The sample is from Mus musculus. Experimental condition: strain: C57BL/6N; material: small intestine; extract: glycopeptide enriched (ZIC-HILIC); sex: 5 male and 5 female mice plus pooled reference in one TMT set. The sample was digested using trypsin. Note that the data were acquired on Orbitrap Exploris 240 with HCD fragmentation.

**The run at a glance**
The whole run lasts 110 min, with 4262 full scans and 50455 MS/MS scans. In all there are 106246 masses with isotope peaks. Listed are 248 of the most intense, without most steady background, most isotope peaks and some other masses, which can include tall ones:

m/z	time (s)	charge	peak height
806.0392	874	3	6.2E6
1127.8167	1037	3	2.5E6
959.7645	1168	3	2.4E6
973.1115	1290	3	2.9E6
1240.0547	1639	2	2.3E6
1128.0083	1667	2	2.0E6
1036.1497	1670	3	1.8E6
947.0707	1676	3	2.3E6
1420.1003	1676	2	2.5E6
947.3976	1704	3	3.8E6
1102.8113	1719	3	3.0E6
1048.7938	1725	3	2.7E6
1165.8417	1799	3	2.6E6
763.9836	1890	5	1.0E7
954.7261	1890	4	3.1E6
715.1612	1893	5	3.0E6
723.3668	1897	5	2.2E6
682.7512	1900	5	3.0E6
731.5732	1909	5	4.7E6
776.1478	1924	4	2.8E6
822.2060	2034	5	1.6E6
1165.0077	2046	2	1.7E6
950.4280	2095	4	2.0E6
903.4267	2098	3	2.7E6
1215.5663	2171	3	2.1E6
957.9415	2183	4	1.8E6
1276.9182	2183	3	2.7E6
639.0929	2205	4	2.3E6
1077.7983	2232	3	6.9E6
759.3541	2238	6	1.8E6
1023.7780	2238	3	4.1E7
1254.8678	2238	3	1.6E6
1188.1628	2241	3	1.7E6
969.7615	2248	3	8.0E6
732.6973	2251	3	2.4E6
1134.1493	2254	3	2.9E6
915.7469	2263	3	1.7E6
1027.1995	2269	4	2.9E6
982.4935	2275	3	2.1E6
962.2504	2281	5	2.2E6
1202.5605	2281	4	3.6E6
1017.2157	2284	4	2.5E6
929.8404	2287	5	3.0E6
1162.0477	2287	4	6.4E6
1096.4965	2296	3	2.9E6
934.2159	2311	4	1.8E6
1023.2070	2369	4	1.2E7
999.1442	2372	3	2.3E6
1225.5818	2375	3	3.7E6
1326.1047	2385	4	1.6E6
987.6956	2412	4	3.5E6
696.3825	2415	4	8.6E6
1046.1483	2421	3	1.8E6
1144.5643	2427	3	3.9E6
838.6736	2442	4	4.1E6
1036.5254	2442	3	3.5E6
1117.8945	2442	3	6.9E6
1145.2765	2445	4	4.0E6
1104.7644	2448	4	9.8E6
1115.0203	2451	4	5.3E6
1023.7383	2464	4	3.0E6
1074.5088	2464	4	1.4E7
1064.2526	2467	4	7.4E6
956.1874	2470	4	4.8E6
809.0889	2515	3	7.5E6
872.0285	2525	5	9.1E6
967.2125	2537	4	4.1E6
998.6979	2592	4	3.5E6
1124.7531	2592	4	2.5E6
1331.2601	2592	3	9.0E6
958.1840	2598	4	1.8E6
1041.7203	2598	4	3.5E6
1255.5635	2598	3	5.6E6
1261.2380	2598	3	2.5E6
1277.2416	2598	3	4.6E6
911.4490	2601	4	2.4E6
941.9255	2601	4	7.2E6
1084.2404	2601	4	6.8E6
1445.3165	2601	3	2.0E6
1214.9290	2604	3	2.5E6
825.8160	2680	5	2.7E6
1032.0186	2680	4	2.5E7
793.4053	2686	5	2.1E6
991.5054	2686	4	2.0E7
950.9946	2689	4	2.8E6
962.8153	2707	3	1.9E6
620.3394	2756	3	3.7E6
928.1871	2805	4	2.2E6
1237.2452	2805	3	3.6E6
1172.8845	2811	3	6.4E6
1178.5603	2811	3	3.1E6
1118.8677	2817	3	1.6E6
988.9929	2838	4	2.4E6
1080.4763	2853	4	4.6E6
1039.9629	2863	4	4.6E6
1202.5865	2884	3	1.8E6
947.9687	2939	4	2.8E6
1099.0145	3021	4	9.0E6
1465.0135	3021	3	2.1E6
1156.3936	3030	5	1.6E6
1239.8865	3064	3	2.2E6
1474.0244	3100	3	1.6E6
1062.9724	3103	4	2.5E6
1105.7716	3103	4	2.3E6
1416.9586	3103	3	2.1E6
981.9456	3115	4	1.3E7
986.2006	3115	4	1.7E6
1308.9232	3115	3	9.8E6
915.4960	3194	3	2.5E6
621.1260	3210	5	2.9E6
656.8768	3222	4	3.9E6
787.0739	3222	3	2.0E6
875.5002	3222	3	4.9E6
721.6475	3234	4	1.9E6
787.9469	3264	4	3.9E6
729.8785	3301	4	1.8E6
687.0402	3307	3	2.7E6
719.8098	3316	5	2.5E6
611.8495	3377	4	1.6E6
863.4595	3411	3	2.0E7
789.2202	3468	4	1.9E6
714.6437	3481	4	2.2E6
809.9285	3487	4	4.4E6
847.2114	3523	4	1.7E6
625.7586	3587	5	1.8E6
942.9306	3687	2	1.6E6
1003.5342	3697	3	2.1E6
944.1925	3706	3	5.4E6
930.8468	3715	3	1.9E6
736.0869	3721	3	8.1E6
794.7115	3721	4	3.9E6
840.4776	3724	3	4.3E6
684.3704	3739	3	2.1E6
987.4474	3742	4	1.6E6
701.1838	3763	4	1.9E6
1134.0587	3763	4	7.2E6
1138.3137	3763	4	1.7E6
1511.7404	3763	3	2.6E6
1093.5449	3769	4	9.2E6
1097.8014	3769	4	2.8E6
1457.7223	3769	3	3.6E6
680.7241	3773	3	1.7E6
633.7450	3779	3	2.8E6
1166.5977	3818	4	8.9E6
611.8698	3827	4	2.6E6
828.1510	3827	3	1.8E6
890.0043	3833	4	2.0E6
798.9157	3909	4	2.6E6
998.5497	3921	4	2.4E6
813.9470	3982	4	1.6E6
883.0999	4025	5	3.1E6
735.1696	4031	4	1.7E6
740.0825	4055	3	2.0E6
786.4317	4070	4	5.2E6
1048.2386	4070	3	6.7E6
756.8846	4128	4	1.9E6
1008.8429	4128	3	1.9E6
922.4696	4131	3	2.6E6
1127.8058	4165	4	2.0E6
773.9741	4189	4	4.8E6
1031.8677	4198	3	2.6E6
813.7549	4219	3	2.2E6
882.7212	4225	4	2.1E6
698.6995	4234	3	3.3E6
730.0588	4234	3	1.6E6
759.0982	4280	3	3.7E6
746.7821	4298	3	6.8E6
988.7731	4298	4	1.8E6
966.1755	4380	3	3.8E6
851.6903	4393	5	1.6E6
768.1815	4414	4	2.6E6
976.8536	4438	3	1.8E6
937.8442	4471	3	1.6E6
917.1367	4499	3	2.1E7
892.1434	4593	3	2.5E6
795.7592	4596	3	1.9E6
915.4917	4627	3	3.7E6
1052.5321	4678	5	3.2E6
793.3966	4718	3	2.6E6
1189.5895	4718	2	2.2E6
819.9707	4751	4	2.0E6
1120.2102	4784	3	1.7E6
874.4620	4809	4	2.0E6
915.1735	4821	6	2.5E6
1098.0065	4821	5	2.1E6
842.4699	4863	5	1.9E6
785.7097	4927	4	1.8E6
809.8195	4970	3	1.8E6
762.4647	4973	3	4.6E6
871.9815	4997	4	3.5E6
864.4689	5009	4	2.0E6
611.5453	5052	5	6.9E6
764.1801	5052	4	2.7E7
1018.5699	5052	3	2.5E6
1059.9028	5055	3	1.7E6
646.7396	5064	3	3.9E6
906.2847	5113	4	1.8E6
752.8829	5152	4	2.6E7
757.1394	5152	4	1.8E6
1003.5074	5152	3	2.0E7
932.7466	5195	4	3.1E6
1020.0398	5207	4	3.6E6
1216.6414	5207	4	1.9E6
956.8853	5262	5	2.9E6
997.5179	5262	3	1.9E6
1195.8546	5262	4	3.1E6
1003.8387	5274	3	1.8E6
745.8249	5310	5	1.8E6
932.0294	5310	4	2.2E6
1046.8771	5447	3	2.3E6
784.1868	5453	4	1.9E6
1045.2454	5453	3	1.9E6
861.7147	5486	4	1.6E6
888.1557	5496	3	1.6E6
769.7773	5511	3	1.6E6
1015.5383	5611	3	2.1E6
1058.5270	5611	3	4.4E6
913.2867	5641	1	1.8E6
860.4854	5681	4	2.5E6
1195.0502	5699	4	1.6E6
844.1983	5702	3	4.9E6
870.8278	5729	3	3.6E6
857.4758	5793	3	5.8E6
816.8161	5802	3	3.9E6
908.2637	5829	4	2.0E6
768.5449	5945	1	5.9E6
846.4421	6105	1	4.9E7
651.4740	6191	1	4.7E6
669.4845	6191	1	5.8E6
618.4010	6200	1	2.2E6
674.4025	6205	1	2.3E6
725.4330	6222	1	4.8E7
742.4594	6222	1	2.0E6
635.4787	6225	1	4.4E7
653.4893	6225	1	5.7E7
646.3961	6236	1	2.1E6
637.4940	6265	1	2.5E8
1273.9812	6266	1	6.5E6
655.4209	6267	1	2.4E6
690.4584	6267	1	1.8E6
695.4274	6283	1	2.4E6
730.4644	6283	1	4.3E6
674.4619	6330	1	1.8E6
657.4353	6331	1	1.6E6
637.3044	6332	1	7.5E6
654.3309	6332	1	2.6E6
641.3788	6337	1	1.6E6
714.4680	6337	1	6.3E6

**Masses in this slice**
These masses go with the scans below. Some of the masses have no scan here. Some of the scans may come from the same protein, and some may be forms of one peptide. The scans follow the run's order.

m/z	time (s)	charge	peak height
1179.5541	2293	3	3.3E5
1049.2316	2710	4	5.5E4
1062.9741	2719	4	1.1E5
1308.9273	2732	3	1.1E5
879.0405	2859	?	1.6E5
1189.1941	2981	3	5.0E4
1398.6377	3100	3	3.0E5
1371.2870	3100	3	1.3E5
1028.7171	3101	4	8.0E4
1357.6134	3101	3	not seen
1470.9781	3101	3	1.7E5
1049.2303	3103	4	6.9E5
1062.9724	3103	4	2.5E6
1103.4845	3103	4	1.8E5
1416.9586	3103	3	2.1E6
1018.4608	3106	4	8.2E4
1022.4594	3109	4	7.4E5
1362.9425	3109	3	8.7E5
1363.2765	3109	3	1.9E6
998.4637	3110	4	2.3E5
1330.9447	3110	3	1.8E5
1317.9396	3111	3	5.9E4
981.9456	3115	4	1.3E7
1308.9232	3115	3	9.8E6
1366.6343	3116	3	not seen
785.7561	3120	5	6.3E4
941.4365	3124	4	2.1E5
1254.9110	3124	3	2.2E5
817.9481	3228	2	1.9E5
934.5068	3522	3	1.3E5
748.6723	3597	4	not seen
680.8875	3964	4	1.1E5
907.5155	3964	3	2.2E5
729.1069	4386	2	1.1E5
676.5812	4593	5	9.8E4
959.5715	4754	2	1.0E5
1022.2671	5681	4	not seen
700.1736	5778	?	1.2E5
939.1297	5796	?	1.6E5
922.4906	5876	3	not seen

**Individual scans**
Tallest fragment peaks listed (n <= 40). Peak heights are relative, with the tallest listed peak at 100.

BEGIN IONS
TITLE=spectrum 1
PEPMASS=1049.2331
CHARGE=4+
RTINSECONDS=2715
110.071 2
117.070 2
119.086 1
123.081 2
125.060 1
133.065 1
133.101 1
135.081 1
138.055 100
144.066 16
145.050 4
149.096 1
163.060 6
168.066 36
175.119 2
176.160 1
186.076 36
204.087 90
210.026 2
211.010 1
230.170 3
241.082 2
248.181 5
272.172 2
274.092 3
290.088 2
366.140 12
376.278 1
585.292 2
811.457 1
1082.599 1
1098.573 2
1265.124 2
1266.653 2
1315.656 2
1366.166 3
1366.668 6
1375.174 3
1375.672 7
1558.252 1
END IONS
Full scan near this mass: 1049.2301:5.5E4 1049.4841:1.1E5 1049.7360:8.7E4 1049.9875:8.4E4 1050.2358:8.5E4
Fragment annotation: none made
Peptide call: no confident match

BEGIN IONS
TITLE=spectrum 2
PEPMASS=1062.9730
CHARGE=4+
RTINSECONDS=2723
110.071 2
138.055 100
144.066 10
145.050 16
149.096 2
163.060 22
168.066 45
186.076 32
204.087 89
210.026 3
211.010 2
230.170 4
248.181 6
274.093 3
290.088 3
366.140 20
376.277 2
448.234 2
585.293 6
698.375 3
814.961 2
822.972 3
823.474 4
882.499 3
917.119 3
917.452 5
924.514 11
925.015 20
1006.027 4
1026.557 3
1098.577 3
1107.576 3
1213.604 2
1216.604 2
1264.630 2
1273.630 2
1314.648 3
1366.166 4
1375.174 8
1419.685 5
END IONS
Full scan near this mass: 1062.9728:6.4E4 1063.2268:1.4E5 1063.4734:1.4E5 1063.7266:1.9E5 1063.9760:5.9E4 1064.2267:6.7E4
Fragment annotation: imm(H) = 110.071 | ox HexNAc fragment = 138.055 | ox HexNAc fragment = 144.066 | ox HexNAc-2H2O = 168.066 | ox HexNAc-H2O = 186.076 | ox HexNAc = 204.087 | tag ion = 230.170 | ox HexHexNAc = 366.140 | y3 = 448.234 | y4 = 585.293 | y5 = 698.375 | y7 = 882.499 | Y1^3 = 917.119 | Y1^3 iso1 = 917.452 | y9 = 1098.577 | y10 = 1213.604 | Y0^2 = 1273.630 | y11 = 1314.648 | Y1^2 = 1375.174
Peptide call: [TMT6plex]-TVANLSGC[Carbamidomethyl]EATDSEALIHC[Carbamidomethyl]LR plus an N-glycan near 1703 Da; its composition is open [0.90]
Source protein: Pyrethroid hydrolase Ces2a (Ces2a, Q8QZR3)

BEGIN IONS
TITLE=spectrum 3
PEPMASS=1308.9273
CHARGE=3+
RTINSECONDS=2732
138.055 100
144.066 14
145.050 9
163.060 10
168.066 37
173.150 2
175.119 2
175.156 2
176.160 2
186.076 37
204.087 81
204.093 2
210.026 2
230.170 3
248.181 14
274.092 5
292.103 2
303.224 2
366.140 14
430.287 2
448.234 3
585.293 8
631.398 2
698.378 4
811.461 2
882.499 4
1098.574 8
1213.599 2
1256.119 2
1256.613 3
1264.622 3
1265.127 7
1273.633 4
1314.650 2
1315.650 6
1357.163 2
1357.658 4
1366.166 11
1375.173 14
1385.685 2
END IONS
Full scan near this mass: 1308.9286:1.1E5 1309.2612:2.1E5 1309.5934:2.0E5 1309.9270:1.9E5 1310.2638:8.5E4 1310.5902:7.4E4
Fragment annotation: ox HexNAc fragment = 138.055 | ox HexNAc fragment = 144.066 | ox HexNAc-2H2O = 168.066 | y1 = 175.119 | ox HexNAc-H2O = 186.076 | ox HexNAc = 204.087 | tag ion = 230.170 | a1 = 303.224 | ox HexHexNAc = 366.140 | b2 = 430.287 | y3 = 448.234 | y4 = 585.293 | y5 = 698.378 | y6 = 811.461 | y7 = 882.499 | y9 = 1098.574 | y10 = 1213.599 | Y0^2 = 1273.633 | y11 = 1314.650 | b11-H2O = 1315.650 | Y1^2 = 1375.173 | y12 = 1385.685
Peptide call: [TMT6plex]-TVANLSGC[Carbamidomethyl]EATDSEALIHC[Carbamidomethyl]LR, glycosylated (about 1379 Da of glycan, composition uncertain) [0.90]
Source protein: Pyrethroid hydrolase Ces2a (Ces2a, Q8QZR3)

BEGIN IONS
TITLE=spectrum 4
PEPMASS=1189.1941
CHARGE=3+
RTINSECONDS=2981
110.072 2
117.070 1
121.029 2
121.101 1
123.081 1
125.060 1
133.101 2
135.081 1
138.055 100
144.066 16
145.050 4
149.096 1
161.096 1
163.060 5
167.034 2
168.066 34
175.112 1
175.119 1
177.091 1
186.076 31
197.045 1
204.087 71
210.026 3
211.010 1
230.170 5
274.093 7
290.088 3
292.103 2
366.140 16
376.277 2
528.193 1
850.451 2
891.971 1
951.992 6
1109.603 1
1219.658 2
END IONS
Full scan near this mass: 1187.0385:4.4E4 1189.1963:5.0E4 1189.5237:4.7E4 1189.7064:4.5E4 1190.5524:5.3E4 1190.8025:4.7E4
Fragment annotation: none made
Peptide call: no confident match

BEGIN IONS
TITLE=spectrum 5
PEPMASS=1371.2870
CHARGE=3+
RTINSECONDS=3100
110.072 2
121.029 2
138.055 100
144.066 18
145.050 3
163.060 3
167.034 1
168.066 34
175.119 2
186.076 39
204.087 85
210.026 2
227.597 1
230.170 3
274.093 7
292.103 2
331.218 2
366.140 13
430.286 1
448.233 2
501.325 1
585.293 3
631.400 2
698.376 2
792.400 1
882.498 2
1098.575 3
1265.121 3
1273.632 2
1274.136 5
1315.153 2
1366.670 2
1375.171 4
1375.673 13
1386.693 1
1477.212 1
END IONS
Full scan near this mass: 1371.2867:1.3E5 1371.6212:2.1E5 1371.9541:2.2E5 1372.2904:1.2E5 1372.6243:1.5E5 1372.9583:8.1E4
Fragment annotation: imm(H) = 110.072 | ox HexNAc fragment = 138.055 | ox HexNAc fragment = 144.066 | ox HexNAc-2H2O = 168.066 | y1 = 175.119 | ox HexNAc-H2O = 186.076 | ox HexNAc = 204.087 | tag ion = 230.170 | b1 = 331.218 | ox HexHexNAc = 366.140 | b2 = 430.286 | y3 = 448.233 | b3 = 501.325 | y4 = 585.293 | y5 = 698.376 | y7 = 882.498 | y9 = 1098.575 | Y0^2 = 1273.632 | Y0^2 iso1 = 1274.136 | Y1^2 = 1375.171 | Y1^2 iso1 = 1375.673
Peptide call: [TMT6plex]-TVANLSGC[Carbamidomethyl]EATDSEALIHC[Carbamidomethyl]LR, glycosylated (about 1566 Da of glycan, composition uncertain) [0.90]
Source protein: Pyrethroid hydrolase Ces2a (Ces2a, Q8QZR3)

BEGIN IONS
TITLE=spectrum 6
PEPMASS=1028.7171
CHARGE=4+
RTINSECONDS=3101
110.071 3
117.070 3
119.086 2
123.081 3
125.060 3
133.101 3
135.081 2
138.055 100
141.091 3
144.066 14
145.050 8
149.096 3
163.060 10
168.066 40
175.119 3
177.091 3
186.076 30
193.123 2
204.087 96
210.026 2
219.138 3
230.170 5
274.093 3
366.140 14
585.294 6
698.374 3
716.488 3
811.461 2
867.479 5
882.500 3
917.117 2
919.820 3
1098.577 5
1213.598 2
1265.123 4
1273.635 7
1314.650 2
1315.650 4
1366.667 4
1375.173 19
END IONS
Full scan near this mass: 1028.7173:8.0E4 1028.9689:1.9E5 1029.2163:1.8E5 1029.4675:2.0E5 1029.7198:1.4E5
Fragment annotation: imm(H) = 110.071 | ox HexNAc fragment = 138.055 | ox HexNAc fragment = 144.066 | ox HexNAc-2H2O = 168.066 | y1 = 175.119 | ox HexNAc-H2O = 186.076 | ox HexNAc = 204.087 | tag ion = 230.170 | ox HexHexNAc = 366.140 | y4 = 585.294 | y5 = 698.374 | y6 = 811.461 | y7 = 882.500 | Y1^3 = 917.117 | y9 = 1098.577 | y10 = 1213.598 | Y0^2 = 1273.635 | y11 = 1314.650 | b11-H2O = 1315.650 | Y1^2 = 1375.173
Peptide call: [TMT6plex]-TVANLSGC[Carbamidomethyl]EATDSEALIHC[Carbamidomethyl]LR with an N-glycan of about 1566 Da, composition not settled [0.90]
Source protein: Pyrethroid hydrolase Ces2a (Ces2a, Q8QZR3)

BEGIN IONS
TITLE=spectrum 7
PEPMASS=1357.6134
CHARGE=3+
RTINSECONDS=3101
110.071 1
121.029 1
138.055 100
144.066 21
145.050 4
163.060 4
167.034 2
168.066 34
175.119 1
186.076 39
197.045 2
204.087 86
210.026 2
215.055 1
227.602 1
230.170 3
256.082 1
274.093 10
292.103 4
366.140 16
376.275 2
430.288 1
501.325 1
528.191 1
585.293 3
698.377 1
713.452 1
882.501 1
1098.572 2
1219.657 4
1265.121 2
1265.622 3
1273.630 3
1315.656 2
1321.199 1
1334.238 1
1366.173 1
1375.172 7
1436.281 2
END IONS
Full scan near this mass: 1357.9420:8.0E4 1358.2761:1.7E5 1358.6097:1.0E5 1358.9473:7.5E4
Fragment annotation: imm(H) = 110.071 | ox HexNAc fragment = 138.055 | ox HexNAc fragment = 144.066 | ox HexNAc-2H2O = 168.066 | y1 = 175.119 | ox HexNAc-H2O = 186.076 | ox HexNAc = 204.087 | tag ion = 230.170 | ox HexHexNAc = 366.140 | b2 = 430.288 | b3 = 501.325 | ox Hex2HexNAc = 528.191 | y4 = 585.293 | y5 = 698.377 | y7 = 882.501 | y9 = 1098.572 | Y0^2 = 1273.630 | b11-H2O = 1315.656 | Y1^2 = 1375.172
Peptide call: [TMT6plex]-TVANLSGC[Carbamidomethyl]EATDSEALIHC[Carbamidomethyl]LR, glycosylated (about 1525 Da of glycan, composition uncertain) [0.90]
Source protein: Pyrethroid hydrolase Ces2a (Ces2a, Q8QZR3)

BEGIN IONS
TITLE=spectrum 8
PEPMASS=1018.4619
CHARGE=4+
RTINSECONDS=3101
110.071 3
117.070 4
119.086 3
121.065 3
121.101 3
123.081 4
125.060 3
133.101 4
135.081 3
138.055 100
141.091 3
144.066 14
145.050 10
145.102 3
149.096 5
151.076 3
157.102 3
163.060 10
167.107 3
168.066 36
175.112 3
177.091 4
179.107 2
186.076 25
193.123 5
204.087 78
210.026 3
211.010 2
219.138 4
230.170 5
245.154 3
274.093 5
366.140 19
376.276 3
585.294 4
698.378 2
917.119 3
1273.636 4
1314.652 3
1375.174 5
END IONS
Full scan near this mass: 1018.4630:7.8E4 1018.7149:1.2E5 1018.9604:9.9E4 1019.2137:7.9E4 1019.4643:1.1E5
Fragment annotation: none made
Peptide call: not identified

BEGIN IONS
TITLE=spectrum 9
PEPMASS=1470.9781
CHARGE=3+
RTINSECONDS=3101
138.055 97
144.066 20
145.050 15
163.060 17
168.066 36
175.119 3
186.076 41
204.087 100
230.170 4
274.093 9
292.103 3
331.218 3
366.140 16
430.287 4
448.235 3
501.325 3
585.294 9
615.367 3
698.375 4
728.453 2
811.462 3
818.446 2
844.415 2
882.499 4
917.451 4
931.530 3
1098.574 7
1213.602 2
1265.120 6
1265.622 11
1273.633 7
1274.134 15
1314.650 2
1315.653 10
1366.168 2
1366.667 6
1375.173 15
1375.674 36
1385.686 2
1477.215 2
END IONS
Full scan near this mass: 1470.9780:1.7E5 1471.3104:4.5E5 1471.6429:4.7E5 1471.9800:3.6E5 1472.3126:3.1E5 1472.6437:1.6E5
Fragment annotation: ox HexNAc fragment = 138.055 | ox HexNAc fragment = 144.066 | ox HexNAc-2H2O = 168.066 | y1 = 175.119 | ox HexNAc-H2O = 186.076 | ox HexNAc = 204.087 | tag ion = 230.170 | b1 = 331.218 | ox HexHexNAc = 366.140 | b2 = 430.287 | y3 = 448.235 | b3 = 501.325 | y4 = 585.294 | b4 = 615.367 | y5 = 698.375 | b5 = 728.453 | y6 = 811.462 | y7 = 882.499 | y9 = 1098.574 | y10 = 1213.602 | Y0^2 = 1273.633 | Y0^2 iso1 = 1274.134 | y11 = 1314.650 | b11-H2O = 1315.653 | Y1^2 = 1375.173 | Y1^2 iso1 = 1375.674 | y12 = 1385.686
Peptide call: [TMT6plex]-TVANLSGC[Carbamidomethyl]EATDSEALIHC[Carbamidomethyl]LR with an N-glycan of about 1865 Da, composition not settled [0.90]
Source protein: Pyrethroid hydrolase Ces2a (Ces2a, Q8QZR3)

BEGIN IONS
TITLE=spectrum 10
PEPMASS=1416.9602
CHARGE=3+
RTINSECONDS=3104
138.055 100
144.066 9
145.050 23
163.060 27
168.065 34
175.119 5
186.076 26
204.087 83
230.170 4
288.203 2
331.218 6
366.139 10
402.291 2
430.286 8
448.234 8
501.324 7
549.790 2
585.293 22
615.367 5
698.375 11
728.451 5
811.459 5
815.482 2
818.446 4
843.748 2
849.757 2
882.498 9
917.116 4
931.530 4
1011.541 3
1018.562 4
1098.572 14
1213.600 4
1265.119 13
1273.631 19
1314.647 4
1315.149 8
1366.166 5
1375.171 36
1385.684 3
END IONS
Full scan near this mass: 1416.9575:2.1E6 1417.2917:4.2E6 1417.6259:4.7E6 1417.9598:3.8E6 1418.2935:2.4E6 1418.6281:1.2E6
Fragment annotation: ox HexNAc fragment = 138.055 | ox HexNAc fragment = 144.066 | ox HexNAc-2H2O = 168.065 | y1 = 175.119 | ox HexNAc-H2O = 186.076 | ox HexNAc = 204.087 | tag ion = 230.170 | y2 = 288.203 | b1 = 331.218 | ox HexHexNAc = 366.139 | a2 = 402.291 | b2 = 430.286 | y3 = 448.234 | b3 = 501.324 | y9^2 = 549.790 | y4 = 585.293 | b4 = 615.367 | y5 = 698.375 | b5 = 728.451 | y6 = 811.459 | b6 = 815.482 | y7 = 882.498 | Y1^3 = 917.116 | y8 = 1011.541 | y9 = 1098.572 | y10 = 1213.600 | Y0^2 = 1273.631 | y11 = 1314.647 | Y1^2 = 1375.171 | y12 = 1385.684
Peptide call: [TMT6plex]-TVANLSGC[Carbamidomethyl]EATDSEALIHC[Carbamidomethyl]LR with an N-glycan of about 1703 Da, composition not settled [0.90]
Source protein: Pyrethroid hydrolase Ces2a (Ces2a, Q8QZR3)

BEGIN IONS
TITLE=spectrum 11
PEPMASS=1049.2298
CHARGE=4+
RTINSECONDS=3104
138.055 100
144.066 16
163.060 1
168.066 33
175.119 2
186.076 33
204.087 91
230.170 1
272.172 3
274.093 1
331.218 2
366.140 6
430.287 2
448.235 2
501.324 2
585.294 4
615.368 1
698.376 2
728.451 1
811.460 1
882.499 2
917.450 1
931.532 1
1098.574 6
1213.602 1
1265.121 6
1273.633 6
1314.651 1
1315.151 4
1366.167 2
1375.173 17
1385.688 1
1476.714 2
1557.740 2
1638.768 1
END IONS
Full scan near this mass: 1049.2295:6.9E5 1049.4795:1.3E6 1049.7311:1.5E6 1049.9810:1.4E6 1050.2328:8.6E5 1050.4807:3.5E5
Fragment annotation: ox HexNAc fragment = 138.055 | ox HexNAc fragment = 144.066 | ox HexNAc-2H2O = 168.066 | y1 = 175.119 | ox HexNAc-H2O = 186.076 | ox HexNAc = 204.087 | tag ion = 230.170 | b1 = 331.218 | ox HexHexNAc = 366.140 | b2 = 430.287 | y3 = 448.235 | b3 = 501.324 | y4 = 585.294 | b4 = 615.368 | y5 = 698.376 | b5 = 728.451 | y6 = 811.460 | y7 = 882.499 | y9 = 1098.574 | y10 = 1213.602 | Y0^2 = 1273.633 | y11 = 1314.651 | Y1^2 = 1375.173 | y12 = 1385.688 | Y2^2 = 1476.714 | Y3^2 = 1557.740 | Y4^2 = 1638.768
Peptide call: [TMT6plex]-TVANLSGC[Carbamidomethyl]EATDSEALIHC[Carbamidomethyl]LR carrying about 1648 Da of N-glycan of unsettled composition [0.90]
Source protein: Pyrethroid hydrolase Ces2a (Ces2a, Q8QZR3)

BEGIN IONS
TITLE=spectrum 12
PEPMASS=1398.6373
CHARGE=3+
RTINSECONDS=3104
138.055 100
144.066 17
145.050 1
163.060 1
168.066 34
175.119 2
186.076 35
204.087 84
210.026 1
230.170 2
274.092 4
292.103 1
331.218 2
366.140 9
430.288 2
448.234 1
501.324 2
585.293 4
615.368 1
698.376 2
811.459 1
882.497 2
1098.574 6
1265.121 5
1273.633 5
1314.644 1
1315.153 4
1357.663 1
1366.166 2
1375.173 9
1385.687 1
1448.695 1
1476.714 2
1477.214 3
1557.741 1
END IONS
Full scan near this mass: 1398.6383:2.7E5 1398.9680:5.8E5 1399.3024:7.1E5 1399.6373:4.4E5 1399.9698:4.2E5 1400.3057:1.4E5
Fragment annotation: ox HexNAc fragment = 138.055 | ox HexNAc fragment = 144.066 | ox HexNAc-2H2O = 168.066 | y1 = 175.119 | ox HexNAc-H2O = 186.076 | ox HexNAc = 204.087 | tag ion = 230.170 | b1 = 331.218 | ox HexHexNAc = 366.140 | b2 = 430.288 | y3 = 448.234 | b3 = 501.324 | y4 = 585.293 | b4 = 615.368 | y5 = 698.376 | y6 = 811.459 | y7 = 882.497 | y9 = 1098.574 | Y0^2 = 1273.633 | y11 = 1314.644 | Y1^2 = 1375.173 | y12 = 1385.687 | b12 = 1448.695 | Y2^2 = 1476.714 | Y2^2 iso1 = 1477.214 | Y3^2 = 1557.741
Peptide call: [TMT6plex]-TVANLSGC[Carbamidomethyl]EATDSEALIHC[Carbamidomethyl]LR, glycosylated (about 1648 Da of glycan, composition uncertain) [0.90]
Source protein: Pyrethroid hydrolase Ces2a (Ces2a, Q8QZR3)

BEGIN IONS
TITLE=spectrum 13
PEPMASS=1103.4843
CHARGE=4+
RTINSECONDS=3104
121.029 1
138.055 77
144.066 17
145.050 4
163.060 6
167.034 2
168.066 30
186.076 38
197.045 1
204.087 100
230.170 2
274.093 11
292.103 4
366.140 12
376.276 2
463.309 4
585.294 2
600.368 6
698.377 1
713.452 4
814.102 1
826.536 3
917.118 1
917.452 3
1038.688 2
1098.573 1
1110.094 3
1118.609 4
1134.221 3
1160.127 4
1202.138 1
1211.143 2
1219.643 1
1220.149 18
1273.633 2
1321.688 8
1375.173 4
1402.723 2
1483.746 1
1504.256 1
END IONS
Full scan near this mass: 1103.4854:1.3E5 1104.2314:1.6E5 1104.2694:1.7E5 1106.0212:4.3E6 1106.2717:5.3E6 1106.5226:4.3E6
Fragment annotation: none made
Peptide call: no reliable match

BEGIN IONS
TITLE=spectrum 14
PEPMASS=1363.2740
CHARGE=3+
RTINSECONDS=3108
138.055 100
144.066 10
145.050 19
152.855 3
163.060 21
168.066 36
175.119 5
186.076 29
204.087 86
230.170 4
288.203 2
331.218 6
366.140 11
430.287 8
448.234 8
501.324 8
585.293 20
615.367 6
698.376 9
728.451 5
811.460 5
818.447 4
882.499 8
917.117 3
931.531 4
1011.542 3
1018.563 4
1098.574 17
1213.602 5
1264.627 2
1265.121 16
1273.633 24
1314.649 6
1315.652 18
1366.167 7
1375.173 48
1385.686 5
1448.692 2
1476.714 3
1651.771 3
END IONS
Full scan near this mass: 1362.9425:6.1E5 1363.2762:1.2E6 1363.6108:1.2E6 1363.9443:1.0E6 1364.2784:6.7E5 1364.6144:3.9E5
Fragment annotation: ox HexNAc fragment = 138.055 | ox HexNAc fragment = 144.066 | ox HexNAc-2H2O = 168.066 | y1 = 175.119 | ox HexNAc-H2O = 186.076 | ox HexNAc = 204.087 | tag ion = 230.170 | y2 = 288.203 | b1 = 331.218 | ox HexHexNAc = 366.140 | b2 = 430.287 | y3 = 448.234 | b3 = 501.324 | y4 = 585.293 | b4 = 615.367 | y5 = 698.376 | b5 = 728.451 | y6 = 811.460 | y7 = 882.499 | Y1^3 = 917.117 | y8 = 1011.542 | y9 = 1098.574 | y10 = 1213.602 | Y0^2 = 1273.633 | y11 = 1314.649 | b11-H2O = 1315.652 | Y1^2 = 1375.173 | y12 = 1385.686 | b12 = 1448.692 | Y2^2 = 1476.714
Peptide call: [TMT6plex]-TVAN[Glycan:HexNAc2Hex7]LSGC[Carbamidomethyl]EATDSEALIHC[Carbamidomethyl]LR isolated at M+1 [0.90]
Source protein: Pyrethroid hydrolase Ces2a (Ces2a, Q8QZR3)

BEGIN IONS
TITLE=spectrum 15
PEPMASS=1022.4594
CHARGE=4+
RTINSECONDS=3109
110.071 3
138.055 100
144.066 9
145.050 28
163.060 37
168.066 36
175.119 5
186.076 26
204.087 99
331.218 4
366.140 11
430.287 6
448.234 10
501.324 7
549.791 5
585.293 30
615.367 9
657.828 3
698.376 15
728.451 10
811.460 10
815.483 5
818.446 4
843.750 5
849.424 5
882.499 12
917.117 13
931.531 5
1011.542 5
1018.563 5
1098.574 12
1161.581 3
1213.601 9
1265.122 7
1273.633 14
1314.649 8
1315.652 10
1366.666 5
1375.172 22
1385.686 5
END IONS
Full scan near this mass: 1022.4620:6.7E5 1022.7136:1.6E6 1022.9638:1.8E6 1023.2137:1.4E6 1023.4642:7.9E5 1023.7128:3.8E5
Fragment annotation: imm(H) = 110.071 | ox HexNAc fragment = 138.055 | ox HexNAc fragment = 144.066 | ox HexNAc-2H2O = 168.066 | y1 = 175.119 | ox HexNAc-H2O = 186.076 | ox HexNAc = 204.087 | b1 = 331.218 | ox HexHexNAc = 366.140 | b2 = 430.287 | y3 = 448.234 | b3 = 501.324 | y9^2 = 549.791 | y4 = 585.293 | b4 = 615.367 | y11^2 = 657.828 | y5 = 698.376 | b5 = 728.451 | y6 = 811.460 | b6 = 815.483 | Y0^3 = 849.424 | y7 = 882.499 | Y1^3 = 917.117 | y8 = 1011.542 | y9 = 1098.574 | b9 = 1161.581 | y10 = 1213.601 | Y0^2 = 1273.633 | y11 = 1314.649 | b11-H2O = 1315.652 | Y1^2 = 1375.172 | y12 = 1385.686
Peptide call: [TMT6plex]-TVANLSGC[Carbamidomethyl]EATDSEALIHC[Carbamidomethyl]LR carrying about 1541 Da of N-glycan of unsettled composition [0.90]
Source protein: Pyrethroid hydrolase Ces2a (Ces2a, Q8QZR3)

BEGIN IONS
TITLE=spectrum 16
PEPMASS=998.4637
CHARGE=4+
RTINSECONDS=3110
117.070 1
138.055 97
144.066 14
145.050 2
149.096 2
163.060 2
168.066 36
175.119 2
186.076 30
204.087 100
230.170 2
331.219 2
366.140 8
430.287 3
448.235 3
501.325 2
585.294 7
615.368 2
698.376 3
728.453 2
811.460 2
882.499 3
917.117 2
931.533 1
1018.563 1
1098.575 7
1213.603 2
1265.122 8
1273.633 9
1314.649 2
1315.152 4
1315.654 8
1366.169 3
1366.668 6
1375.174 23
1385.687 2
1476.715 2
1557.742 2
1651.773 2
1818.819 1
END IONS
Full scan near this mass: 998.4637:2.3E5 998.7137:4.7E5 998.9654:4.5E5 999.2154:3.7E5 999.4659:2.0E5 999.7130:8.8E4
Fragment annotation: ox HexNAc fragment = 138.055 | ox HexNAc fragment = 144.066 | ox HexNAc-2H2O = 168.066 | y1 = 175.119 | ox HexNAc-H2O = 186.076 | ox HexNAc = 204.087 | tag ion = 230.170 | b1 = 331.219 | ox HexHexNAc = 366.140 | b2 = 430.287 | y3 = 448.235 | b3 = 501.325 | y4 = 585.294 | b4 = 615.368 | y5 = 698.376 | b5 = 728.453 | y6 = 811.460 | y7 = 882.499 | Y1^3 = 917.117 | y9 = 1098.575 | y10 = 1213.603 | Y0^2 = 1273.633 | y11 = 1314.649 | b11-H2O = 1315.654 | Y1^2 = 1375.174 | y12 = 1385.687 | Y2^2 = 1476.715 | Y3^2 = 1557.742 | y16 = 1818.819
Peptide call: [TMT6plex]-TVANLSGC[Carbamidomethyl]EATDSEALIHC[Carbamidomethyl]LR with an N-glycan of about 1445 Da, composition not settled [0.90]
Source protein: Pyrethroid hydrolase Ces2a (Ces2a, Q8QZR3)

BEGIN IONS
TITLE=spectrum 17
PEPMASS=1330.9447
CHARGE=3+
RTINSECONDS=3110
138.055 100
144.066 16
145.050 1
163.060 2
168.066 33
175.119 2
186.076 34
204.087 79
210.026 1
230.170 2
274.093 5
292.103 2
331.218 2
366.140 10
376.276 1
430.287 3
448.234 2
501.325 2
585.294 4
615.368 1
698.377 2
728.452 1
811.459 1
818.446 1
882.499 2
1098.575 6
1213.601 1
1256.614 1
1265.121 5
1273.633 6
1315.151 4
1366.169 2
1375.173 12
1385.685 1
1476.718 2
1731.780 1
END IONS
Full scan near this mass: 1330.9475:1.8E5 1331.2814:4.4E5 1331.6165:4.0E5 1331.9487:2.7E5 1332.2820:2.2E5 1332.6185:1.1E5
Fragment annotation: ox HexNAc fragment = 138.055 | ox HexNAc fragment = 144.066 | ox HexNAc-2H2O = 168.066 | y1 = 175.119 | ox HexNAc-H2O = 186.076 | ox HexNAc = 204.087 | tag ion = 230.170 | b1 = 331.218 | ox HexHexNAc = 366.140 | b2 = 430.287 | y3 = 448.234 | b3 = 501.325 | y4 = 585.294 | b4 = 615.368 | y5 = 698.377 | b5 = 728.452 | y6 = 811.459 | y7 = 882.499 | y9 = 1098.575 | y10 = 1213.601 | Y0^2 = 1273.633 | Y1^2 = 1375.173 | y12 = 1385.685 | Y2^2 = 1476.718 | y15 = 1731.780
Peptide call: [TMT6plex]-TVANLSGC[Carbamidomethyl]EATDSEALIHC[Carbamidomethyl]LR, glycosylated (about 1445 Da of glycan, composition uncertain) [0.90]
Source protein: Pyrethroid hydrolase Ces2a (Ces2a, Q8QZR3)

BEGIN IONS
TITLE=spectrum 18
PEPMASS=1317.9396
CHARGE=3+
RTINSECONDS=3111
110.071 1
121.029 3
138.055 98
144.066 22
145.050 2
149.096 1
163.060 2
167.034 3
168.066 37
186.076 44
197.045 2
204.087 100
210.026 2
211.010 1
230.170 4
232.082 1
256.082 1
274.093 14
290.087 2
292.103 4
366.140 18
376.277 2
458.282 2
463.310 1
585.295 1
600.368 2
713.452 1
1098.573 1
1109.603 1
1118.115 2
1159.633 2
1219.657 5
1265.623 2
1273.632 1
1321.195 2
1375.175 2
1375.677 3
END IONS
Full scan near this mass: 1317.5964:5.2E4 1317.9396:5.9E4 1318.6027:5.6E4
Fragment annotation: none made
Peptide call: not identified

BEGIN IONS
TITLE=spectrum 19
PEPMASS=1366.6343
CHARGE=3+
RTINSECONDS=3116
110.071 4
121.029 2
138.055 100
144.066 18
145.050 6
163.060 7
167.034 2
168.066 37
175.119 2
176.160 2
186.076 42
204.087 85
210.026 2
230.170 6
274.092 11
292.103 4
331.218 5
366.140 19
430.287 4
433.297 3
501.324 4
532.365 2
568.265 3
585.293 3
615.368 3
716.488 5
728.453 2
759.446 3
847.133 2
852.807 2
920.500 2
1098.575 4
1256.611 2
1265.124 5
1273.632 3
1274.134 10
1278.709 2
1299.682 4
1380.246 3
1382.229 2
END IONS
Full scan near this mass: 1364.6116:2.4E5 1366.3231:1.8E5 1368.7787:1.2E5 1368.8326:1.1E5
Fragment annotation: none made
Peptide call: none found

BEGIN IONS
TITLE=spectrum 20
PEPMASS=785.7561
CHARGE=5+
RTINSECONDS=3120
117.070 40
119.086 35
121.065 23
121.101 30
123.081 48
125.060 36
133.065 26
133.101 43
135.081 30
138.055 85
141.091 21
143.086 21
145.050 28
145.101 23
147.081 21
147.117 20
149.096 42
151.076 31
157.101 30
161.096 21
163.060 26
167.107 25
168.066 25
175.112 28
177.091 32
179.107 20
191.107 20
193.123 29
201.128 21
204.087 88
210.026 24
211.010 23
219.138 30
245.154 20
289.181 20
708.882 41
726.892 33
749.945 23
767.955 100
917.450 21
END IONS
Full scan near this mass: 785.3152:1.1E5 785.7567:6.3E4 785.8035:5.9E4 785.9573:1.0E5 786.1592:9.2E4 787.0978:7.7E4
Fragment annotation: none made
Peptide call: unknown

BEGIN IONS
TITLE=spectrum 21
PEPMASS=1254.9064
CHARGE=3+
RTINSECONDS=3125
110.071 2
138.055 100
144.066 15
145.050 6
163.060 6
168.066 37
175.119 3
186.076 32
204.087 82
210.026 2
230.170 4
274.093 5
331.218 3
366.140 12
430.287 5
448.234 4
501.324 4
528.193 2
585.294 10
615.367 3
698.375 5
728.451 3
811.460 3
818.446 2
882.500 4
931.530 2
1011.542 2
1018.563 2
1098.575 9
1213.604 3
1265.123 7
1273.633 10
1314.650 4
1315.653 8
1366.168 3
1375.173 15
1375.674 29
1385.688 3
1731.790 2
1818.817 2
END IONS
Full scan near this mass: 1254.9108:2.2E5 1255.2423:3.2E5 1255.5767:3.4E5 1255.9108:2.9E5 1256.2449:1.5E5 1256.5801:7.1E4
Fragment annotation: imm(H) = 110.071 | ox HexNAc fragment = 138.055 | ox HexNAc fragment = 144.066 | ox HexNAc-2H2O = 168.066 | y1 = 175.119 | ox HexNAc-H2O = 186.076 | ox HexNAc = 204.087 | tag ion = 230.170 | b1 = 331.218 | ox HexHexNAc = 366.140 | b2 = 430.287 | y3 = 448.234 | b3 = 501.324 | ox Hex2HexNAc = 528.193 | y4 = 585.294 | b4 = 615.367 | y5 = 698.375 | b5 = 728.451 | y6 = 811.460 | y7 = 882.500 | y8 = 1011.542 | y9 = 1098.575 | y10 = 1213.604 | Y0^2 = 1273.633 | y11 = 1314.650 | b11-H2O = 1315.653 | Y1^2 = 1375.173 | Y1^2 iso1 = 1375.674 | y12 = 1385.688 | y15 = 1731.790 | y16 = 1818.817
Peptide call: [TMT6plex]-TVANLSGC[Carbamidomethyl]EATDSEALIHC[Carbamidomethyl]LR plus an N-glycan near 1216 Da; its composition is open [0.90]
Source protein: Pyrethroid hydrolase Ces2a (Ces2a, Q8QZR3)

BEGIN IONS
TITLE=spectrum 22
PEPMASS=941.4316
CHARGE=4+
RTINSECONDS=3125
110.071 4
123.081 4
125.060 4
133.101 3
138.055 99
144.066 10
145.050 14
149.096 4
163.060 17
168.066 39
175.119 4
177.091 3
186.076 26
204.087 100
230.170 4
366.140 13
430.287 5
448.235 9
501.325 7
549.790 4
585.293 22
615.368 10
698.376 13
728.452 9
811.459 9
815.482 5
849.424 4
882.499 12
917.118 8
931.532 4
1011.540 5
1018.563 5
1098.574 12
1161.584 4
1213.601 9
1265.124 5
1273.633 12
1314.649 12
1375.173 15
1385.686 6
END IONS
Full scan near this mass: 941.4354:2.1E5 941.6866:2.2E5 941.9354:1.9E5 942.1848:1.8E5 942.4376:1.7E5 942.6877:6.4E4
Fragment annotation: imm(H) = 110.071 | ox HexNAc fragment = 138.055 | ox HexNAc fragment = 144.066 | ox HexNAc-2H2O = 168.066 | y1 = 175.119 | ox HexNAc-H2O = 186.076 | ox HexNAc = 204.087 | tag ion = 230.170 | ox HexHexNAc = 366.140 | b2 = 430.287 | y3 = 448.235 | b3 = 501.325 | y9^2 = 549.790 | y4 = 585.293 | b4 = 615.368 | y5 = 698.376 | b5 = 728.452 | y6 = 811.459 | b6 = 815.482 | Y0^3 = 849.424 | y7 = 882.499 | Y1^3 = 917.118 | y8 = 1011.540 | y9 = 1098.574 | b9 = 1161.584 | y10 = 1213.601 | Y0^2 = 1273.633 | y11 = 1314.649 | Y1^2 = 1375.173 | y12 = 1385.686
Peptide call: [TMT6plex]-TVANLSGC[Carbamidomethyl]EATDSEALIHC[Carbamidomethyl]LR plus an N-glycan near 1216 Da; its composition is open [0.90]
Source protein: Pyrethroid hydrolase Ces2a (Ces2a, Q8QZR3)

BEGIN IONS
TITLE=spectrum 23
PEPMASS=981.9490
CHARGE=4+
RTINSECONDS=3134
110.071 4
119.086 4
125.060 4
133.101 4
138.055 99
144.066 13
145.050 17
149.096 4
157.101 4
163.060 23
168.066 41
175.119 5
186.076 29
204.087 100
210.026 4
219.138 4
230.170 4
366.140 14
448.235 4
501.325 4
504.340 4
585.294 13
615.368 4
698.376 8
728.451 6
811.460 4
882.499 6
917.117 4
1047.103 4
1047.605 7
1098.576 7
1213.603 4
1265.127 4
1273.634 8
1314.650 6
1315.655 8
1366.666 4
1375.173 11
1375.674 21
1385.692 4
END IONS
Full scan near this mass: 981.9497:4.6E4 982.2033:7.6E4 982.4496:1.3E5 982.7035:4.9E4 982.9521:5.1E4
Fragment annotation: imm(H) = 110.071 | ox HexNAc fragment = 138.055 | ox HexNAc fragment = 144.066 | ox HexNAc-2H2O = 168.066 | y1 = 175.119 | ox HexNAc-H2O = 186.076 | ox HexNAc = 204.087 | tag ion = 230.170 | ox HexHexNAc = 366.140 | y3 = 448.235 | b3 = 501.325 | y4 = 585.294 | b4 = 615.368 | y5 = 698.376 | b5 = 728.451 | y6 = 811.460 | y7 = 882.499 | Y1^3 = 917.117 | y9 = 1098.576 | y10 = 1213.603 | Y0^2 = 1273.634 | y11 = 1314.650 | b11-H2O = 1315.655 | Y1^2 = 1375.173 | Y1^2 iso1 = 1375.674 | y12 = 1385.692
Peptide call: [TMT6plex]-TVANLSGC[Carbamidomethyl]EATDSEALIHC[Carbamidomethyl]LR plus an N-glycan near 1379 Da; its composition is open [0.90]
Source protein: Pyrethroid hydrolase Ces2a (Ces2a, Q8QZR3)

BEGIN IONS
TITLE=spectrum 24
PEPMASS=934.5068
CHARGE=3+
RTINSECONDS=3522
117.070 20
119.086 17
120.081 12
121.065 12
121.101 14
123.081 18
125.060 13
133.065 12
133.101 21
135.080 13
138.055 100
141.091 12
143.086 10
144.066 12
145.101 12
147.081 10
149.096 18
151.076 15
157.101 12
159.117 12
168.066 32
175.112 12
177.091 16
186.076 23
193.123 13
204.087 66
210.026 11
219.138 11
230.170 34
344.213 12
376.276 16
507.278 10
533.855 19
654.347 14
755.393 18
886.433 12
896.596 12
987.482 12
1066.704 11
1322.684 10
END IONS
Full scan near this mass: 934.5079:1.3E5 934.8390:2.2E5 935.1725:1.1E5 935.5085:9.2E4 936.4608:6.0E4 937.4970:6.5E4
Fragment annotation: imm(F) = 120.081 | tag ion = 230.170 | b1 = 344.213 | y1 = 376.276 | b2 = 507.278 | y5^2 = 533.855 | b3 = 654.347 | b4 = 755.393 | b5 = 886.433 | y3 = 896.596 | b6 = 987.482 | y5 = 1066.704
Peptide call: [TMT6plex]-NYFTMTQTEQFDAVYK[TMT6plex]K[TMT6plex] [0.99]
Source protein: Sulfotransferase 1B1 (Sult1b1, Q9QWG7)

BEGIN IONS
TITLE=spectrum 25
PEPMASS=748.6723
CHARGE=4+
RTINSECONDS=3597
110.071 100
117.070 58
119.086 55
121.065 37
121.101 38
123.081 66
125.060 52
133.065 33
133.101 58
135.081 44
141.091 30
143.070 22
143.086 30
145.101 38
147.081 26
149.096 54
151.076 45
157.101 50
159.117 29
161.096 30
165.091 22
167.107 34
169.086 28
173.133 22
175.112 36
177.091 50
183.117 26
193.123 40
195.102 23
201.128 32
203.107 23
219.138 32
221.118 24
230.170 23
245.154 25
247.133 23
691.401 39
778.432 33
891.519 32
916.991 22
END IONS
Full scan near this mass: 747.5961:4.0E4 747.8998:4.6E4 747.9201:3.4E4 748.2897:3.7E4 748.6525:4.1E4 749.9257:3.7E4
Fragment annotation: imm(H) = 110.071 | tag ion = 230.170 | y4 = 691.401 | y5 = 778.432 | y6 = 891.519 | b17-H2O^2 = 916.991
Peptide call: [TMT6plex]-DRVTIFGVSAGGTSVSSHILSPMSK[TMT6plex] [0.60]
Source protein: Pyrethroid hydrolase Ces2a (Ces2a, Q8QZR3), if the peptide is right

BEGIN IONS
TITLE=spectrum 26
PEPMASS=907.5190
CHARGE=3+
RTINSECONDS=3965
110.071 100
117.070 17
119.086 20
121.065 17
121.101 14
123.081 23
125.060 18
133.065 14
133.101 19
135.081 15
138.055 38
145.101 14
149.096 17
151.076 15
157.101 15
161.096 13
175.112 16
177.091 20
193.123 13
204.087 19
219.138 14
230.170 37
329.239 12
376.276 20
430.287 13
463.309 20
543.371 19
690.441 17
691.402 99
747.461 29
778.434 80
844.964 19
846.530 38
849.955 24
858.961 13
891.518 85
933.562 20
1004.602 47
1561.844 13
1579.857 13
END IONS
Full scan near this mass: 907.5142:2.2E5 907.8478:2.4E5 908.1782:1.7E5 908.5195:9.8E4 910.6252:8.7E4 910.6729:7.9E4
Fragment annotation: imm(H) = 110.071 | tag ion = 230.170 | b1 = 329.239 | y1 = 376.276 | b2 = 430.287 | y2 = 463.309 | b3 = 543.371 | b4 = 690.441 | y4 = 691.402 | b5 = 747.461 | y5 = 778.434 | b6 = 846.530 | b16-H2O^2 = 849.955 | b16^2 = 858.961 | y6 = 891.518 | b7 = 933.562 | b8 = 1004.602 | b15-H2O = 1561.844 | b15 = 1579.857
Peptide call: [TMT6plex]-VTIFGVSAGGTSVSSHILSPMSK[TMT6plex] [0.99]
Source protein: Pyrethroid hydrolase Ces2a (Ces2a, Q8QZR3)

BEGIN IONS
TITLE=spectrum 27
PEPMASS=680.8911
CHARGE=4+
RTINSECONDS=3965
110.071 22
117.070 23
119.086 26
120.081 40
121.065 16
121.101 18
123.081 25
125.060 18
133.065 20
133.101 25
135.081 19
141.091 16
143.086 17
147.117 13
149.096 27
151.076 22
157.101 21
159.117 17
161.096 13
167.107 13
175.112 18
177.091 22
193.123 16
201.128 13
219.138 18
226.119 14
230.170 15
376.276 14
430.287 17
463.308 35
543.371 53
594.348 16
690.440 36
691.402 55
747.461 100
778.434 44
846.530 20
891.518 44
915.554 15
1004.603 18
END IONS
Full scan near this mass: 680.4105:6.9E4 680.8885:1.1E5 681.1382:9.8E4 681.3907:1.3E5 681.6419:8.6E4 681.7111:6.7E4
The same neutral mass as scan 26, at another charge and at about the same time. The peaks in common include scan 26's b5, b6, b8, y1, y2, y4, y5 and y6.
Fragment annotation: imm(H) = 110.071 | imm(F) = 120.081 | tag ion = 230.170 | y1 = 376.276 | b2 = 430.287 | y2 = 463.308 | b3 = 543.371 | y3 = 594.348 | b4 = 690.440 | y4 = 691.402 | b5 = 747.461 | y5 = 778.434 | b6 = 846.530 | y6 = 891.518 | b7-H2O = 915.554 | b8 = 1004.603
Peptide call: [TMT6plex]-VTIFGVSAGGTSVSSHILSPMSK[TMT6plex] [0.99]
Source protein: Pyrethroid hydrolase Ces2a (Ces2a, Q8QZR3)

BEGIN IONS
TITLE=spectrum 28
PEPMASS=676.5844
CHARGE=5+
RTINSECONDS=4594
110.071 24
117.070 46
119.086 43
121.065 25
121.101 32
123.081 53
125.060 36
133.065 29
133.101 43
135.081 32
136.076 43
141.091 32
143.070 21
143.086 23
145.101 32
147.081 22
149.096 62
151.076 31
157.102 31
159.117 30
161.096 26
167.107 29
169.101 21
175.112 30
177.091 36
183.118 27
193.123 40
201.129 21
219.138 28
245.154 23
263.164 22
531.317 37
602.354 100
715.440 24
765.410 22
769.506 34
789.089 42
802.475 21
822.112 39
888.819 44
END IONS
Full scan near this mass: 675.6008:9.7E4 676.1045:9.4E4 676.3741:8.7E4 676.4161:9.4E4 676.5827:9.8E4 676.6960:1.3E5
Fragment annotation: imm(H) = 110.071 | imm(Y) = 136.076 | b3 = 531.317 | b4 = 602.354 | b5 = 715.440 | y14^3 = 765.410 | y15^3 = 789.089 | b6 = 802.475 | y16^3 = 822.112 | y18^3 = 888.819
Peptide call: [TMT6plex]-MGLAISLVATEK[TMT6plex]EK[TMT6plex]VWYHVC[Carbamidomethyl]SNR [0.90]
Source protein: ATP-dependent RNA helicase DDX1 (Ddx1, Q91VR5)

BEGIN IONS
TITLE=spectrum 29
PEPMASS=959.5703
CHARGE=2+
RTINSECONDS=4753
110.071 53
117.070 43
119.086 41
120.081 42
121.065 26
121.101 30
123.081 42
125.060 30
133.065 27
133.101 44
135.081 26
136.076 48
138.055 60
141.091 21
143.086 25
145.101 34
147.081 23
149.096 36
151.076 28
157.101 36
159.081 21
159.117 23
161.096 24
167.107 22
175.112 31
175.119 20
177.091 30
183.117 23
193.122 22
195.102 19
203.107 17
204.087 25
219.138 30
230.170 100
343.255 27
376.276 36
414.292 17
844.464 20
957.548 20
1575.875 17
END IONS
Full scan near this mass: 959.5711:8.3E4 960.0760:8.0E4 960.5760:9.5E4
Fragment annotation: imm(Y) = 136.076 | y1 = 175.119 | tag ion = 230.170 | b1 = 343.255 | b2 = 414.292 | b6 = 844.464 | b7 = 957.548 | y14 = 1575.875
Peptide call: [TMT6plex]-LAATEEIVIVAIQYR [0.90]
Source protein: Pyrethroid hydrolase Ces2a (Ces2a, Q8QZR3)

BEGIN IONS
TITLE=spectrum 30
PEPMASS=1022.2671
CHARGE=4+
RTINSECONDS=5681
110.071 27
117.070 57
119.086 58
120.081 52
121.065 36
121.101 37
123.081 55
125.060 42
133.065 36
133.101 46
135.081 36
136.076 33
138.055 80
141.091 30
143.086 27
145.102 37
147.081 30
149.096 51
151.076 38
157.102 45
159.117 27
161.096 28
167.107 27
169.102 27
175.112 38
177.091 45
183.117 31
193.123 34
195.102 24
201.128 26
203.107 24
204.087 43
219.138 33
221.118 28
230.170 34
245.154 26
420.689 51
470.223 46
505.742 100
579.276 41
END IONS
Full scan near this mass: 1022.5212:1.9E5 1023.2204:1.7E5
Fragment annotation: imm(H) = 110.071 | imm(F) = 120.081 | imm(Y) = 136.076 | tag ion = 230.170 | b6^2 = 420.689 | b7^2 = 470.223 | b8^2 = 505.742 | b9^2 = 579.276
Peptide call: [TMT6plex]-ADHGDDVAFVFGSYLWDMNLDLTEEEELLK[TMT6plex]R [0.60]
Source protein: Pyrethroid hydrolase Ces2a (Ces2a, Q8QZR3), if the peptide is right

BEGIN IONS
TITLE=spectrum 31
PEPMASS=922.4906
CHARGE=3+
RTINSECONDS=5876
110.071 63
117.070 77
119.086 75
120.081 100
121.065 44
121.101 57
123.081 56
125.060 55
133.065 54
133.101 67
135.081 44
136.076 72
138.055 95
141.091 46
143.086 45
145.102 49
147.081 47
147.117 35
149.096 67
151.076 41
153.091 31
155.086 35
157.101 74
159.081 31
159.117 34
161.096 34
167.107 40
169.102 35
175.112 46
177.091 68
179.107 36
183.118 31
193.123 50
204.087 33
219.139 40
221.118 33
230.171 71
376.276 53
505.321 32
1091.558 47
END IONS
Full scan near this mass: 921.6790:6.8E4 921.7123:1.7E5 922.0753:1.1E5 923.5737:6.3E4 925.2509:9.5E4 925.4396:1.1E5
Fragment annotation: tag ion = 230.171 | y1 = 376.276 | y2 = 505.321 | b8 = 1091.558
Peptide call: [TMT6plex]-SGTTWLSEIVDMVLNDGNVEK[TMT6plex] [0.60]
Source protein: Sulfotransferase 1B1 (Sult1b1, Q9QWG7), if the peptide is right

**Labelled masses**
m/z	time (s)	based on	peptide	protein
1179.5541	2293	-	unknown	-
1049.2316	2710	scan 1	unknown	-
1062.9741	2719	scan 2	[TMT6plex]-TVANLSGC[Carbamidomethyl]EATDSEALIHC[Carbamidomethyl]LR with an N-glycan of about 1703 Da, composition not settled	Ces2a
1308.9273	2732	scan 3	[TMT6plex]-TVANLSGC[Carbamidomethyl]EATDSEALIHC[Carbamidomethyl]LR, glycosylated (about 1379 Da of glycan, composition uncertain)	Ces2a
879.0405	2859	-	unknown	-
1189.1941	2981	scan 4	unknown	-
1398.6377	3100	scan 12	[TMT6plex]-TVANLSGC[Carbamidomethyl]EATDSEALIHC[Carbamidomethyl]LR with an N-glycan of about 1648 Da, composition not settled	Ces2a
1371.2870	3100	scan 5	[TMT6plex]-TVANLSGC[Carbamidomethyl]EATDSEALIHC[Carbamidomethyl]LR, glycosylated (about 1566 Da of glycan, composition uncertain)	Ces2a
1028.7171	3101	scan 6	[TMT6plex]-TVANLSGC[Carbamidomethyl]EATDSEALIHC[Carbamidomethyl]LR carrying about 1566 Da of N-glycan of unsettled composition	Ces2a
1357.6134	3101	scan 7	[TMT6plex]-TVANLSGC[Carbamidomethyl]EATDSEALIHC[Carbamidomethyl]LR with an N-glycan of about 1525 Da, composition not settled	Ces2a
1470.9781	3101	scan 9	[TMT6plex]-TVANLSGC[Carbamidomethyl]EATDSEALIHC[Carbamidomethyl]LR carrying about 1865 Da of N-glycan of unsettled composition	Ces2a
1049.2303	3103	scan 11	[TMT6plex]-TVANLSGC[Carbamidomethyl]EATDSEALIHC[Carbamidomethyl]LR, glycosylated (about 1648 Da of glycan, composition uncertain)	Ces2a
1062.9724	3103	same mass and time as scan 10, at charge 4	[TMT6plex]-TVANLSGC[Carbamidomethyl]EATDSEALIHC[Carbamidomethyl]LR, glycosylated (about 1703 Da of glycan, composition uncertain)	Ces2a
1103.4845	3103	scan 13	unknown	-
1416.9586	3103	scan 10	[TMT6plex]-TVANLSGC[Carbamidomethyl]EATDSEALIHC[Carbamidomethyl]LR with an N-glycan of about 1703 Da, composition not settled	Ces2a
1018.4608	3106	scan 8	unknown	-
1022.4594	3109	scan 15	[TMT6plex]-TVANLSGC[Carbamidomethyl]EATDSEALIHC[Carbamidomethyl]LR plus an N-glycan near 1541 Da; its composition is open	Ces2a
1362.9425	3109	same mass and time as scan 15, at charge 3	[TMT6plex]-TVANLSGC[Carbamidomethyl]EATDSEALIHC[Carbamidomethyl]LR carrying about 1541 Da of N-glycan of unsettled composition	Ces2a
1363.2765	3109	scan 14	[TMT6plex]-TVAN[Glycan:HexNAc2Hex7]LSGC[Carbamidomethyl]EATDSEALIHC[Carbamidomethyl]LR isolated at M+1	Ces2a
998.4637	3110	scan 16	[TMT6plex]-TVANLSGC[Carbamidomethyl]EATDSEALIHC[Carbamidomethyl]LR plus an N-glycan near 1445 Da; its composition is open	Ces2a
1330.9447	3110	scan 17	[TMT6plex]-TVANLSGC[Carbamidomethyl]EATDSEALIHC[Carbamidomethyl]LR carrying about 1445 Da of N-glycan of unsettled composition	Ces2a
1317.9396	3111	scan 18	unknown	-
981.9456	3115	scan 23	[TMT6plex]-TVANLSGC[Carbamidomethyl]EATDSEALIHC[Carbamidomethyl]LR carrying about 1379 Da of N-glycan of unsettled composition	Ces2a
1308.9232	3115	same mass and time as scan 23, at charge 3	[TMT6plex]-TVANLSGC[Carbamidomethyl]EATDSEALIHC[Carbamidomethyl]LR with an N-glycan of about 1379 Da, composition not settled	Ces2a
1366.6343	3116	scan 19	unknown	-
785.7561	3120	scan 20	unknown	-
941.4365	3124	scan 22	[TMT6plex]-TVANLSGC[Carbamidomethyl]EATDSEALIHC[Carbamidomethyl]LR with an N-glycan of about 1216 Da, composition not settled	Ces2a
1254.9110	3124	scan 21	[TMT6plex]-TVANLSGC[Carbamidomethyl]EATDSEALIHC[Carbamidomethyl]LR, glycosylated (about 1216 Da of glycan, composition uncertain)	Ces2a
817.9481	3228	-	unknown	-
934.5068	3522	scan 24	[TMT6plex]-NYFTMTQTEQFDAVYK[TMT6plex]K[TMT6plex]	Sult1b1
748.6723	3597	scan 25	[TMT6plex]-DRVTIFGVSAGGTSVSSHILSPMSK[TMT6plex] (uncertain)	Ces2a, if the peptide is right
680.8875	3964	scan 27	[TMT6plex]-VTIFGVSAGGTSVSSHILSPMSK[TMT6plex]	Ces2a
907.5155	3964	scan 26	[TMT6plex]-VTIFGVSAGGTSVSSHILSPMSK[TMT6plex]	Ces2a
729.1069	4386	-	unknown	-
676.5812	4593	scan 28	[TMT6plex]-MGLAISLVATEK[TMT6plex]EK[TMT6plex]VWYHVC[Carbamidomethyl]SNR	Ddx1
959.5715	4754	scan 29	[TMT6plex]-LAATEEIVIVAIQYR	Ces2a
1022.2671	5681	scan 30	[TMT6plex]-ADHGDDVAFVFGSYLWDMNLDLTEEEELLK[TMT6plex]R (uncertain)	Ces2a, if the peptide is right
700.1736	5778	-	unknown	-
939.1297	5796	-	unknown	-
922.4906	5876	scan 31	[TMT6plex]-SGTTWLSEIVDMVLNDGNVEK[TMT6plex] (uncertain)	Sult1b1, if the peptide is right

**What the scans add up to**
- Scans 2, 3, 5, 6, 7, 9, 10, 11, 12, 14, 15, 16, 17, 21, 22, 23, 26, 27 and 29: 3 peptides of Pyrethroid hydrolase Ces2a (Ces2a, Q8QZR3). These scans cover residues 163-177, 221-243 and 272-292 of its 558 residues. Scans 25 and 30 may belong here too.